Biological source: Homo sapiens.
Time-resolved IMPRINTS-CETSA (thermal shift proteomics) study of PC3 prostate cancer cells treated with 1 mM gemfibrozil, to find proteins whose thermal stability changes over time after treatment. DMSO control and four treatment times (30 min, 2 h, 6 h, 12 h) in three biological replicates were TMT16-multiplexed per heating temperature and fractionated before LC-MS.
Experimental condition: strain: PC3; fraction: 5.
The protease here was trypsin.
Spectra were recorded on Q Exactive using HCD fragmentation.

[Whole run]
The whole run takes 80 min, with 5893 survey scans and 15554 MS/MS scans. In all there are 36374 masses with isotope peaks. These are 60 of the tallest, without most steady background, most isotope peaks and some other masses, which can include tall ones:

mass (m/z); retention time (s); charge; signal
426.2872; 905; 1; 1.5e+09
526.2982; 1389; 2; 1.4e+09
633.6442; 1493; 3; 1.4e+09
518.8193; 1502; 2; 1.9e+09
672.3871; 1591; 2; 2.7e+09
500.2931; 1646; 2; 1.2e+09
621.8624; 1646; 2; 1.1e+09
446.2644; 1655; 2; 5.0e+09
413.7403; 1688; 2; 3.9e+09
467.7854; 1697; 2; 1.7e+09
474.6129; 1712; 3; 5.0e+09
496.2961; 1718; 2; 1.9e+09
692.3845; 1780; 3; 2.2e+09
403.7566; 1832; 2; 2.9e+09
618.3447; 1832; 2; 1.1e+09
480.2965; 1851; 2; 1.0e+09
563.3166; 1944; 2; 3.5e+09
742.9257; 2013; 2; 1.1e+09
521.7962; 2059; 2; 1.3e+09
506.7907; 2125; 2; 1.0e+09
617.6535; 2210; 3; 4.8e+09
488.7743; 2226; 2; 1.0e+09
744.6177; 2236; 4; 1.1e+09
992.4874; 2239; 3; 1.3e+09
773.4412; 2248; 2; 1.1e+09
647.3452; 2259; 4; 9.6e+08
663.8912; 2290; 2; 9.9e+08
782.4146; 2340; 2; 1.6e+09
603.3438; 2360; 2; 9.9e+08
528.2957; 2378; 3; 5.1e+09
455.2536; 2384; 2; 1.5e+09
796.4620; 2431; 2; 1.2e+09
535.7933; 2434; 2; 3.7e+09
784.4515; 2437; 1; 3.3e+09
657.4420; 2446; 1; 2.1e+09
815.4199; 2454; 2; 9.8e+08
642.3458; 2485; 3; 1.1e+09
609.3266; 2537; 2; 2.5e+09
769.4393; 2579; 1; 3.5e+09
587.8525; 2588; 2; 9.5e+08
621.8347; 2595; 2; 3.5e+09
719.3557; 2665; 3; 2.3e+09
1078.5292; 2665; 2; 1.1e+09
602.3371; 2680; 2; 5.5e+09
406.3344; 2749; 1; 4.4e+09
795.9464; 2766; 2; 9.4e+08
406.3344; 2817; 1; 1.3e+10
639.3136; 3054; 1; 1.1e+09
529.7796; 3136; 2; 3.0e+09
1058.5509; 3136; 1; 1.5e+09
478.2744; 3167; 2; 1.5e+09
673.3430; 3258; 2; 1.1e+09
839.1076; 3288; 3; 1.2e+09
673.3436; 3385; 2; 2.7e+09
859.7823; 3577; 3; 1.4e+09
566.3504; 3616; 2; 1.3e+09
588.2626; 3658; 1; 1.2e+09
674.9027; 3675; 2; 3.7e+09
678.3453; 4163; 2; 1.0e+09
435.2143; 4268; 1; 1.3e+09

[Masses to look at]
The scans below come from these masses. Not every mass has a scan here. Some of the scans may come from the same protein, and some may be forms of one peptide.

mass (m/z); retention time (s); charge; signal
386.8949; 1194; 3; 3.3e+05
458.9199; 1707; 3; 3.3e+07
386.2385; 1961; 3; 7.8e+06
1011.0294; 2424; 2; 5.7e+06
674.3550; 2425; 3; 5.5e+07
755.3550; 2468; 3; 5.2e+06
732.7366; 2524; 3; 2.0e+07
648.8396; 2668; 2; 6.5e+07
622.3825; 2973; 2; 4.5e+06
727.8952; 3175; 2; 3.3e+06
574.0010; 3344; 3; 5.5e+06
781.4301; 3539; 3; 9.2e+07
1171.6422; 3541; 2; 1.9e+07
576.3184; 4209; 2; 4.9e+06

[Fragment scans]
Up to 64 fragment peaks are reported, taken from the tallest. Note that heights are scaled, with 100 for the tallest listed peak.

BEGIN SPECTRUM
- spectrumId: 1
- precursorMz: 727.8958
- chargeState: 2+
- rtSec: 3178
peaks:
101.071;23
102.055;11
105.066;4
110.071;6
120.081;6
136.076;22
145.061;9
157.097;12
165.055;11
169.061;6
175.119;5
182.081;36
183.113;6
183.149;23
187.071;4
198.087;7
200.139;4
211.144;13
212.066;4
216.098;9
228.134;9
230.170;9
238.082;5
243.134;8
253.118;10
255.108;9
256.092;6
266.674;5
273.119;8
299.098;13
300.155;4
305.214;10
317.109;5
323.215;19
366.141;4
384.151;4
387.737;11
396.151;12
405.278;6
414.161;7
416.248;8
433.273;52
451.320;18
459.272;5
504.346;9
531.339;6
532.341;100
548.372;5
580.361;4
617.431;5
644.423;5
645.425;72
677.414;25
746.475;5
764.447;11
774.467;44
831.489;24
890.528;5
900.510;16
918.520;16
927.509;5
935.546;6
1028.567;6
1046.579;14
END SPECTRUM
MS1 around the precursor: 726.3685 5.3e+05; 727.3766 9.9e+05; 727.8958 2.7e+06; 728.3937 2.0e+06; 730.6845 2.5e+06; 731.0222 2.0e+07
Fragment matches: y1 = 182.081 | y2 = 253.118 | b1 = 433.273 | b2 = 532.341 | b3 = 645.425 | b4 = 774.467 | b5 = 831.489 | b6 = 918.520 | b7 = 1046.579 | b6-H2O = 900.510 | b7-H2O = 1028.567 | a1 = 405.278 | a2 = 504.346 | a3 = 617.431 | a4 = 746.475 | a6 = 890.528 | internal-GS = 145.061 | internal-VG = 157.097 | internal-EG-H2O = 169.061 | internal-EG = 187.071 | internal-SQ-H2O = 198.087 | internal-QV-CO = 200.139 | internal-SQ = 216.098 | internal-QV = 228.134 | internal-LE = 243.134 | internal-GSQ-H2O = 255.108 | internal-GSQ = 273.119 | internal-LEG = 300.155 | immonium Q = 101.071 | immonium E = 102.055 | immonium Y = 136.076 | cleaved tag = 305.214
Putative peptide: (+304.21)-QVLEGSQVGAY
Assignment confidence: 99%

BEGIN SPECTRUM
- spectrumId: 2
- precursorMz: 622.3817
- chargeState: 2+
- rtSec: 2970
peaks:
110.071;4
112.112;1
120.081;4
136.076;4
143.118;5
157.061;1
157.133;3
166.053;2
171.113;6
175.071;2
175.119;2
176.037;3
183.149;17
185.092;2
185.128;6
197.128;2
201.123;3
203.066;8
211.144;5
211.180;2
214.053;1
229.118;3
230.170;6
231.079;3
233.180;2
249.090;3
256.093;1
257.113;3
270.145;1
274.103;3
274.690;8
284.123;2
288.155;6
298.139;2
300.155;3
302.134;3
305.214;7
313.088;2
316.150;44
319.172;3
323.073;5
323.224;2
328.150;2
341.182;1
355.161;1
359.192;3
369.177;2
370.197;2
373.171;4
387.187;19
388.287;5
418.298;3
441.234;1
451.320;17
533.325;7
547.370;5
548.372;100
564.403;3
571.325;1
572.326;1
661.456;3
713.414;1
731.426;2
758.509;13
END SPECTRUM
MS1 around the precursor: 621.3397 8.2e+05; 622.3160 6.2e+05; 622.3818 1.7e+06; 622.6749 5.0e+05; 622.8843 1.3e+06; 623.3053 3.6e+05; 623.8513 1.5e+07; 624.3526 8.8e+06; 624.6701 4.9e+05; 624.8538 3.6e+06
Fragment matches: y1 = 451.320 | y2 = 548.372 | y3 = 661.456 | y4 = 758.509 | b2 = 203.066 | b3 = 316.150 | b4 = 387.187 | b3-H2O = 298.139 | b4-H2O = 369.177 | a2 = 175.071 | a3 = 288.155 | a4 = 359.192 | internal-AV-CO = 143.118 | internal-IA-CO = 157.133 | internal-AV = 171.113 | internal-PI-CO = 183.149 | internal-IA = 185.128 | internal-VP = 197.128 | internal-DI-CO = 201.123 | internal-PI = 211.144 | internal-DI = 229.118 | internal-DIA = 300.155 | cleaved tag = 305.214
Putative peptide: SDIAVPIPK(+304.21)
Assignment confidence: 99%

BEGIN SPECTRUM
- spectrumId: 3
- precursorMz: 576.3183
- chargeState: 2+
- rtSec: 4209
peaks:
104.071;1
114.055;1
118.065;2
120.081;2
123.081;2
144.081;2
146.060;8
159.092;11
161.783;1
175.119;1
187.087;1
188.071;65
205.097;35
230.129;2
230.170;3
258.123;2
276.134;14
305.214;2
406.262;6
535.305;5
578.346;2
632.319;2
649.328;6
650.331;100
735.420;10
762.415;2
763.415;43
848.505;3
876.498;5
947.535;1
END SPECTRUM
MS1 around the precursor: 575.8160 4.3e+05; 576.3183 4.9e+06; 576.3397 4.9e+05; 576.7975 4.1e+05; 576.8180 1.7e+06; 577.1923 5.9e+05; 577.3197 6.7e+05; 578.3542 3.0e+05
Fragment matches: y1 = 205.097 | y2 = 276.134 | b1 = 406.262 | b2 = 535.305 | b3 = 650.331 | b4 = 763.415 | b5 = 876.498 | b6 = 947.535 | y1-H2O = 187.087 | y2-H2O = 258.123 | b3-H2O = 632.319 | a4 = 735.420 | a5 = 848.505 | immonium W = 159.092 | cleaved tag = 305.214
Putative peptide: (+304.21)-TEDLIAW
Assignment confidence: 99%

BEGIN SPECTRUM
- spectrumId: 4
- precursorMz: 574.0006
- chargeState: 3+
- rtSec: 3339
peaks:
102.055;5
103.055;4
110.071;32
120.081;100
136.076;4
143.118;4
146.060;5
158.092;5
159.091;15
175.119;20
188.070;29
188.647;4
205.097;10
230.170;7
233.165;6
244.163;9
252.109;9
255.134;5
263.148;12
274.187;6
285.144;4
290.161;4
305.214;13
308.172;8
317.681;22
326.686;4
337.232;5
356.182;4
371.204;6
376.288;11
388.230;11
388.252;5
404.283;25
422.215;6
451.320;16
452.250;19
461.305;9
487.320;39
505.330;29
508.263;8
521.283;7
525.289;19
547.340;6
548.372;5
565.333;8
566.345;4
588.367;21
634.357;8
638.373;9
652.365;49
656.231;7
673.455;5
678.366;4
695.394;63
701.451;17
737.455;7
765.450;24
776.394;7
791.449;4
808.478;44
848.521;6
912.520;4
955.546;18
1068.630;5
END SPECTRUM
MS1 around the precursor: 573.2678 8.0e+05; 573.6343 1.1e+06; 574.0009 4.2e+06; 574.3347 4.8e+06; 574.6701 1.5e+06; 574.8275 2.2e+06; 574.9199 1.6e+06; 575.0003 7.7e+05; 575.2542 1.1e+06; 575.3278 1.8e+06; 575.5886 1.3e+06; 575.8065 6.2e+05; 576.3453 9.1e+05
Fragment matches: y1 = 175.119 | y2 = 274.187 | y3 = 388.230 | y4 = 525.289 | y4 2+ = 263.148 | y5 = 638.373 | y6 = 695.394 | y7 = 808.478 | y8 = 955.546 | y9 = 1068.630 | b1 = 404.283 | b2 = 505.330 | b3 = 652.365 | b4 = 765.450 | b5 = 912.520 | y1-NH3 = 158.092 | y3-NH3 = 371.204 | y4-NH3 = 508.263 | y6-NH3 = 678.366 | y7-NH3 = 791.449 | b2-H2O = 487.320 | b3-CH4SO = 588.367 | b3-H2O = 634.357 | b4-CH4SO = 701.451 | b5-CH4SO = 848.521 | a1 = 376.288 | a4 = 737.455 | internal-HN = 252.109 | internal-GLH = 308.172 | internal-GLHN = 422.215 | internal-M(+15.99)LFL = 521.283 | immonium H = 110.071 | immonium F = 120.081 | cleaved tag = 305.214
Putative peptide: (+304.21)-VTM(+15.99)LFLGLHNVR
Assignment confidence: 99%

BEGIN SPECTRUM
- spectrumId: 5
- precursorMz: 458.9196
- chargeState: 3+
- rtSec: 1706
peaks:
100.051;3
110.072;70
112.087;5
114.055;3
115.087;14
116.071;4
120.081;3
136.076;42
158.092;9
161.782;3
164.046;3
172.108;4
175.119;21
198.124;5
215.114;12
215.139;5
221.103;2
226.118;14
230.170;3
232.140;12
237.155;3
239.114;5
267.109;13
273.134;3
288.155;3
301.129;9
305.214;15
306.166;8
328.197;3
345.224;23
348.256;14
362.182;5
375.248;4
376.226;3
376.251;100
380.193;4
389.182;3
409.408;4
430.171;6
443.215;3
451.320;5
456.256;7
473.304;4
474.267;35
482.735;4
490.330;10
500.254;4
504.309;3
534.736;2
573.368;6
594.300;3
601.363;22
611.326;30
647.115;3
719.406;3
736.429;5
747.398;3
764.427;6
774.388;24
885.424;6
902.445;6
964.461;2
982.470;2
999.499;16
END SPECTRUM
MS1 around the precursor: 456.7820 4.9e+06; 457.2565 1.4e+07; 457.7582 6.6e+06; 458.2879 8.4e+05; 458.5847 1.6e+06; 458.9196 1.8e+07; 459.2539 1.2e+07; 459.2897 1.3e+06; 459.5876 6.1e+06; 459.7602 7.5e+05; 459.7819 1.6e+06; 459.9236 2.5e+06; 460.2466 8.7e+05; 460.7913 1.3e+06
Fragment matches: y1 = 175.119 | y2 = 232.140 | y3 = 345.224 | y4 = 474.267 | y5 = 611.326 | y5 2+ = 306.166 | y6 = 774.388 | y7 = 902.445 | y8 = 999.499 | y8 2+ = 500.254 | b1 = 376.251 | b2 = 473.304 | b3 = 601.363 | b4 = 764.427 | y1-NH3 = 158.092 | y2-NH3 = 215.114 | y3-NH3 = 328.197 | y4-H2O = 456.256 | y5-NH3 = 594.300 | y7-NH3 = 885.424 | y7-NH3 2+ = 443.215 | y8-NH3 = 982.470 | b4-NH3 = 747.398 | a1 = 348.256 | a3 = 573.368 | a4 = 736.429 | internal-PQ-CO = 198.124 | internal-PQ = 226.118 | internal-HE-CO = 239.114 | internal-HE = 267.109 | internal-YH-CO = 273.134 | internal-YH = 301.129 | internal-HEI-H2O = 362.182 | internal-HEI = 380.193 | internal-PQY = 389.182 | internal-YHE = 430.171 | immonium H = 110.072 | immonium R-NH3 = 112.087 | immonium Y = 136.076 | cleaved tag = 305.214
Putative peptide: (+304.21)-APQYHEIGR
Assignment confidence: 99%

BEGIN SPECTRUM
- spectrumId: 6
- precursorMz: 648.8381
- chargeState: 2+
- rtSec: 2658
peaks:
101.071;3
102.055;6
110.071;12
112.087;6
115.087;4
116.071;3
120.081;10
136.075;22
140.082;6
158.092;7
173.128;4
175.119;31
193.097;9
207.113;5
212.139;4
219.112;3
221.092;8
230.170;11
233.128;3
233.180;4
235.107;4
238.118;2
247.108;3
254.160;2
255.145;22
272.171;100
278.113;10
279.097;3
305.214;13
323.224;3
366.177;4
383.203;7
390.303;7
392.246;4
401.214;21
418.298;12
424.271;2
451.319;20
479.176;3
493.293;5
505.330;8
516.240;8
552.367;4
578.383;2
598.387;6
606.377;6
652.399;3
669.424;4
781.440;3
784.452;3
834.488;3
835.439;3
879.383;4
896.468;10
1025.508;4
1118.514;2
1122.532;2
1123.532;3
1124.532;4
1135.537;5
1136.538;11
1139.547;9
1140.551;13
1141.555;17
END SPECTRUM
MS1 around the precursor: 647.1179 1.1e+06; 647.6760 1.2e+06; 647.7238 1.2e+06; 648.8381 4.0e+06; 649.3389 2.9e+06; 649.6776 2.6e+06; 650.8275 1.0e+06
Fragment matches: y1 = 175.119 | y2 = 272.171 | y3 = 401.214 | y4 = 516.240 | y7 = 879.383 | b1 = 418.298 | b2 = 505.330 | b3 = 652.399 | b4 = 781.440 | b5 = 896.468 | b6 = 1025.508 | y1-NH3 = 158.092 | y2-H2O = 254.160 | y2-NH3 = 255.145 | y3-H2O = 383.203 | a1 = 390.303 | internal-SF-CO = 207.113 | internal-SF = 235.107 | internal-SFED = 479.176 | immonium E = 102.055 | immonium R-NH3 = 112.087 | immonium F = 120.081 | cleaved tag = 305.214
Putative peptide: (+304.21)-ISFEDEPR
Assignment confidence: 99%

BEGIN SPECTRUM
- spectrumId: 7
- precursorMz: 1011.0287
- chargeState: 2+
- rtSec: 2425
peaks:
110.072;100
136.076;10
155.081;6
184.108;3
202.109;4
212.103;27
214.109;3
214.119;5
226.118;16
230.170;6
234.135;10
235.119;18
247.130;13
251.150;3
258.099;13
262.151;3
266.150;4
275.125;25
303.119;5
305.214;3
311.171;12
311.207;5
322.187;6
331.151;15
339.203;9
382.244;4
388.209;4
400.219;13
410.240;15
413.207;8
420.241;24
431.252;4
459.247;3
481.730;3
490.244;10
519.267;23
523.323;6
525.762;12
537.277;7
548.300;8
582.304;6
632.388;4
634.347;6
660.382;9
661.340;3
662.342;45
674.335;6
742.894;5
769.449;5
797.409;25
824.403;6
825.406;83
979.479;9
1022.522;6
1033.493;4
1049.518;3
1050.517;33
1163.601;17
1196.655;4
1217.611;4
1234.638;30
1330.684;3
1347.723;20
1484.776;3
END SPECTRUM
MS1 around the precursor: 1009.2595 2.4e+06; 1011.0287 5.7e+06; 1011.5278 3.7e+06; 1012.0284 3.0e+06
Fragment matches: y4 = 400.219 | y5 = 537.277 | y6 = 674.335 | y12 = 1196.655 | b1 = 420.241 | b2 = 548.300 | b3 = 662.342 | b4 = 825.406 | b6 = 979.479 | b7 = 1050.517 | b8 = 1163.601 | b9 = 1234.638 | b10 = 1347.723 | b11 = 1484.776 | b11 2+ = 742.894 | b7-NH3 = 1033.493 | b9-NH3 = 1217.611 | b10-NH3 = 1330.684 | a3 = 634.347 | a4 = 797.409 | a7 = 1022.522 | internal-PG = 155.081 | internal-PN-CO = 184.108 | internal-PN = 212.103 | internal-NV = 214.119 | internal-PGA = 226.118 | internal-HP = 235.119 | internal-HH-CO = 247.130 | internal-IH = 251.150 | internal-HH = 275.125 | internal-PNV = 311.171 | internal-AIH = 322.187 | internal-PGAI = 339.203 | internal-IHH = 388.209 | internal-PGAIA = 410.240 | internal-AIHH = 459.247 | internal-PGAIAI = 523.323 | immonium H = 110.072 | immonium Y = 136.076 | cleaved tag = 305.214
Putative peptide: (+304.21)-DQNYPGAIAIHHPNVA
Assignment confidence: 99%

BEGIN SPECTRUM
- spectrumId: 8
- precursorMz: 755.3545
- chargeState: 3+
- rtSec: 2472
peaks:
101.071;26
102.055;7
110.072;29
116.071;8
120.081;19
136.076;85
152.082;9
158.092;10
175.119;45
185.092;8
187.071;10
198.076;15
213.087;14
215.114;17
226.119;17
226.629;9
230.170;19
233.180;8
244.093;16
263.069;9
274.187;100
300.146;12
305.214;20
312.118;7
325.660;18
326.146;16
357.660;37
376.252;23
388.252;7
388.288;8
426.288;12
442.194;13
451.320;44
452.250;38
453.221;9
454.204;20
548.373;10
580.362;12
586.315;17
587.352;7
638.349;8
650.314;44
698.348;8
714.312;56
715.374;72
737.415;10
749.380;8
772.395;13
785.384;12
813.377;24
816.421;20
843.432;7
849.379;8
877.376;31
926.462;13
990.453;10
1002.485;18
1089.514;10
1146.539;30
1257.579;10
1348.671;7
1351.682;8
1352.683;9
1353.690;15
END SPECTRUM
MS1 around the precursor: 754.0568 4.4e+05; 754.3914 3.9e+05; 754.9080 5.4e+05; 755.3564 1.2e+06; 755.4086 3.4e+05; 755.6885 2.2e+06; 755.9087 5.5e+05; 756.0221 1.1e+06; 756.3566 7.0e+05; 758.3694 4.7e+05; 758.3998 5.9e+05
Fragment matches: y1 = 175.119 | y2 = 274.187 | y6 = 715.374 | y7 = 816.421 | y9 = 1002.485 | y10 = 1089.514 | y11 = 1146.539 | b1 = 452.250 | b3 = 714.312 | b4 = 877.376 | b5 = 990.453 | y1-NH3 = 158.092 | y6-NH3 = 698.348 | y12-NH3 = 1257.579 | b3-CH4SO = 650.314 | b4-CH4SO = 813.377 | b5-CH4SO = 926.462 | a4 = 849.379 | internal-GE = 187.071 | internal-PQ = 226.119 | internal-M(+15.99)D = 263.069 | internal-PQTD = 442.194 | immonium Q = 101.071 | immonium E = 102.055 | immonium Y = 136.076 | cleaved tag = 305.214
Putative peptide: (+304.21)-M(+15.99)M(+15.99)DYLQGSGETPQTDVR
Assignment confidence: 99%

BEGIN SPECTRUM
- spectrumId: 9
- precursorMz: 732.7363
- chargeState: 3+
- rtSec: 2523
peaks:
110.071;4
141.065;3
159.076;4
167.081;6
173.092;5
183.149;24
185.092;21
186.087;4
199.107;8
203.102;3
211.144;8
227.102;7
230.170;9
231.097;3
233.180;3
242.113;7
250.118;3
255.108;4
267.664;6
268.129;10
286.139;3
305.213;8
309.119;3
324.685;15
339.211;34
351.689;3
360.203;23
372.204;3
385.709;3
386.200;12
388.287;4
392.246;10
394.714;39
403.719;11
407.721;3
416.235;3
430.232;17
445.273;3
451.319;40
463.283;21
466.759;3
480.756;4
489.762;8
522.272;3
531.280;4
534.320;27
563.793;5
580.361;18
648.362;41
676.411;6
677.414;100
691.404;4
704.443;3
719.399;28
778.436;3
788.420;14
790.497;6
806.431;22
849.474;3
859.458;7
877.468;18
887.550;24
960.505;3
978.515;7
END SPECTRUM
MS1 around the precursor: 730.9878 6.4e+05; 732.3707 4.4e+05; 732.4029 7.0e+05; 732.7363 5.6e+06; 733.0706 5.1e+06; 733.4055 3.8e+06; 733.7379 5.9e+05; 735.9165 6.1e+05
Fragment matches: y1 = 451.319 | y2 = 580.361 | y3 = 677.414 | y3 2+ = 339.211 | y4 = 790.497 | y5 = 887.550 | b1 = 392.246 | b2 = 463.283 | b3 = 534.320 | b4 = 648.362 | b5 = 719.399 | b6 = 806.431 | b7 = 877.468 | b8 = 978.515 | b2-H2O = 445.273 | b6-H2O = 788.420 | b7-H2O = 859.458 | b8-H2O = 960.505 | a5 = 691.404 | a6 = 778.436 | a7 = 849.474 | internal-AS-H2O = 141.065 | internal-AS = 159.076 | internal-AT = 173.092 | internal-PL-CO = 183.149 | internal-TT-H2O = 185.092 | internal-AN = 186.087 | internal-EP-CO = 199.107 | internal-TT = 203.102 | internal-PL = 211.144 | internal-EP = 227.102 | internal-TE = 231.097 | cleaved tag = 305.213
Putative peptide: (+304.21)-SAANASATTTEPLPEK(+304.21)
Assignment confidence: 99%

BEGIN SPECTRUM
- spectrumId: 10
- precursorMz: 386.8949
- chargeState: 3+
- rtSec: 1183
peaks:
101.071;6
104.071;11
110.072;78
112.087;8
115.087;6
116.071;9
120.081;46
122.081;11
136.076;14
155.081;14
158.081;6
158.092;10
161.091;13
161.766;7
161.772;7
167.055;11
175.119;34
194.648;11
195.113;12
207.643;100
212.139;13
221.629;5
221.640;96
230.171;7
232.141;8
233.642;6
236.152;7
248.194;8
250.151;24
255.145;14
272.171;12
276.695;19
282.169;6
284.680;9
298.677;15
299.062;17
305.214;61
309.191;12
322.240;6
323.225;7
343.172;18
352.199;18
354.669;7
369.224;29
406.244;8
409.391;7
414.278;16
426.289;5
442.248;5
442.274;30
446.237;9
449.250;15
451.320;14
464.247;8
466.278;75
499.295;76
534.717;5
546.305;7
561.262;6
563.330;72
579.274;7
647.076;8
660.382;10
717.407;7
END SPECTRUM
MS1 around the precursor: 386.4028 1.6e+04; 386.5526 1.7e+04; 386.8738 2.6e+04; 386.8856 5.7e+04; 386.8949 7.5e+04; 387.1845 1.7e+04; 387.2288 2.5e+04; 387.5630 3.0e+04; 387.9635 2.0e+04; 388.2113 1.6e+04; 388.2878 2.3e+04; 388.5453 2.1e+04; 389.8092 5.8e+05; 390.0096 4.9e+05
Fragment matches: y1 = 175.119 | y2 = 272.171 | y3 = 369.224 | y4 = 466.278 | y4 2+ = 233.642 | y5 = 563.330 | y5 2+ = 282.169 | y6 = 660.382 | y7 = 717.407 | b1 = 442.274 | b1 2+ = 221.640 | b2 = 499.295 | b2 2+ = 250.151 | b3 2+ = 298.677 | y1-NH3 = 158.092 | y2-NH3 = 255.145 | y3-NH3 = 352.199 | y4-NH3 = 449.250 | y5-NH3 = 546.305 | a1 = 414.278 | internal-GP = 155.081 | internal-PP = 195.113 | immonium H = 110.072 | immonium R-NH3 = 112.087 | cleaved tag = 305.214
Putative peptide: (+304.21)-HGPPPPPR
Assignment confidence: 99%

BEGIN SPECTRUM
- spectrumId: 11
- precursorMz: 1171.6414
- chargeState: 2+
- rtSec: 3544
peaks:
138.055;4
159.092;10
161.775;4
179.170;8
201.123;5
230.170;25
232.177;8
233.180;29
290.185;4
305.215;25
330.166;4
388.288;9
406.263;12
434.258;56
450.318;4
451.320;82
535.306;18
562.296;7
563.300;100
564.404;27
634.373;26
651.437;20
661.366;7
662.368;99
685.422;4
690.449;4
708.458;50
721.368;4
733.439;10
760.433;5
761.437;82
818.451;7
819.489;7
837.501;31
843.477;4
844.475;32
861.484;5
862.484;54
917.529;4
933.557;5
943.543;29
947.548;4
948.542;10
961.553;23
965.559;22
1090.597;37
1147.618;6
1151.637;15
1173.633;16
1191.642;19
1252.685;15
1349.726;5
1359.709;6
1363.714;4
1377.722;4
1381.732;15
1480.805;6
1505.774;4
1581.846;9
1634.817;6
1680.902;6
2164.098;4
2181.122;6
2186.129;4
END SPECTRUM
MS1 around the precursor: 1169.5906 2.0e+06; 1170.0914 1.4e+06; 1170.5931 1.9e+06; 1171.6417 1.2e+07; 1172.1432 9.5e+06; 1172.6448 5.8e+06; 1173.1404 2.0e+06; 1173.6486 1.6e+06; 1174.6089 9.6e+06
Fragment matches: y1 = 451.320 | y2 = 564.404 | y3 = 651.437 | y4 = 708.458 | y5 = 837.501 | y6 = 965.559 | y7 = 1151.637 | y8 = 1252.685 | y9 = 1381.732 | y10 = 1480.805 | y11 = 1581.846 | y12 = 1680.902 | b1 = 434.258 | b2 = 563.300 | b3 = 662.368 | b4 = 761.437 | b5 = 862.484 | b6 = 961.553 | b7 = 1090.597 | b8 = 1191.642 | b9 = 1377.722 | b10 = 1505.774 | b11 = 1634.817 | y4-H2O = 690.449 | y5-H2O = 819.489 | y6-H2O = 947.548 | y6-NH3 = 948.542 | y9-H2O = 1363.714 | b5-H2O = 844.475 | b6-H2O = 943.543 | b8-H2O = 1173.633 | b9-H2O = 1359.709 | a1 = 406.263 | a2 = 535.306 | a3 = 634.373 | a4 = 733.439 | a6 = 933.557 | a9 = 1349.726 | internal-VT = 201.123 | internal-TVE = 330.166 | immonium W = 159.092 | cleaved tag = 305.215
Putative peptide: (+304.21)-EEVVTVETWQEGSLK(+304.21)
Assignment confidence: 99%

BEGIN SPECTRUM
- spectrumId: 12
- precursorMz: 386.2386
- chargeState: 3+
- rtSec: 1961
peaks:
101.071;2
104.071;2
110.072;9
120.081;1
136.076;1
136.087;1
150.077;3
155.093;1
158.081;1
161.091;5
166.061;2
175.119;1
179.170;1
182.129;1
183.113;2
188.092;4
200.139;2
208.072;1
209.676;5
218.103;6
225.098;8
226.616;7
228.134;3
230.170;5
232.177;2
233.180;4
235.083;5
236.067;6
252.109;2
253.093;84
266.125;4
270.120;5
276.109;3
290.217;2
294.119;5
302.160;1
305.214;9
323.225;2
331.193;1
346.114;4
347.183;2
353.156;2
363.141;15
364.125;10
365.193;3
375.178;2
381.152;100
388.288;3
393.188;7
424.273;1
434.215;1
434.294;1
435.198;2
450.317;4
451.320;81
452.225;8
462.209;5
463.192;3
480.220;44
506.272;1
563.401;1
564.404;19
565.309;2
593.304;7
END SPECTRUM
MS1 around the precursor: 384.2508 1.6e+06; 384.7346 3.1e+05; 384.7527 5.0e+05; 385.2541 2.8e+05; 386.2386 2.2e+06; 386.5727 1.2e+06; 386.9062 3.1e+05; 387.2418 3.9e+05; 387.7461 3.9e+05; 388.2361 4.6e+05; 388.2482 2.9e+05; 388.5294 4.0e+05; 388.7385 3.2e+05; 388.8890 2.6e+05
Fragment matches: y1 = 451.320 | y2 = 564.404 | b2 = 253.093 | b3 = 381.152 | b4 = 480.220 | b5 = 593.304 | y1-NH3 = 434.294 | b2-H2O = 235.083 | b3-H2O = 363.141 | b3-NH3 = 364.125 | b4-H2O = 462.209 | b4-NH3 = 463.192 | a2 = 225.098 | a3 = 353.156 | a4 = 452.225 | a5 = 565.309 | internal-QV-CO = 200.139 | internal-QV = 228.134 | internal-HQ = 266.125 | internal-HQV = 365.193 | immonium Q = 101.071 | immonium H = 110.072 | cleaved tag = 305.214
Putative peptide: DHQVLIK(+304.21)
Assignment confidence: 98%

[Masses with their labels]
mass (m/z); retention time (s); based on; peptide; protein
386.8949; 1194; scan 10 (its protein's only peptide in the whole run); (+304.21)-HGPPPPPR; RBMXL1 (rests on one peptide)
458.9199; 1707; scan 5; (+304.21)-APQYHEIGR; SLC4A7
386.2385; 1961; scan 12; DHQVLIK(+304.21); CRYZ
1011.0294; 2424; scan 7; (+304.21)-DQNYPGAIAIHHPNVA; Protease 1 (P15636) of Achromobacter lyticus, a contaminant
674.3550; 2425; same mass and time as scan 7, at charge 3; (+304.21)-DQNYPGAIAIHHPNVA; Protease 1 (P15636) of Achromobacter lyticus, a contaminant
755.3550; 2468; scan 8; (+304.21)-M(+15.99)M(+15.99)DYLQGSGETPQTDVR; GANAB
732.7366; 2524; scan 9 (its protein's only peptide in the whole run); (+304.21)-SAANASATTTEPLPEK(+304.21); TPD52 (rests on one peptide)
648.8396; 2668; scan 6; (+304.21)-ISFEDEPR; SLC4A7
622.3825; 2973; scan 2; SDIAVPIPK(+304.21); CRYZ
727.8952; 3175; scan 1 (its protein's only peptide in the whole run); (+304.21)-QVLEGSQVGAY; ITGA3 (rests on one peptide)
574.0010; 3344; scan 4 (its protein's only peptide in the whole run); (+304.21)-VTM(+15.99)LFLGLHNVR; DARS1 (rests on one peptide)
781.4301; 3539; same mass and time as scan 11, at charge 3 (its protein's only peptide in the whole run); (+304.21)-EEVVTVETWQEGSLK(+304.21); GSTP1 (rests on one peptide)
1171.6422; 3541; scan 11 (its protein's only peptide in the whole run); (+304.21)-EEVVTVETWQEGSLK(+304.21); GSTP1 (rests on one peptide)
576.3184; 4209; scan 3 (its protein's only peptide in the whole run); (+304.21)-TEDLIAW; FAHD2B (or a close relative) (rests on one peptide)

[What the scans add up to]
- Scans 2 and 12: 2 peptides of Quinone oxidoreductase (CRYZ, Q08257). These scans cover residues 26-41 of its 329 residues.
- Scans 5 and 6: 2 peptides of Sodium bicarbonate cotransporter 3 (SLC4A7, Q9Y6M7). These scans cover residues 478-486 and 1197-1204 of its 1214 residues.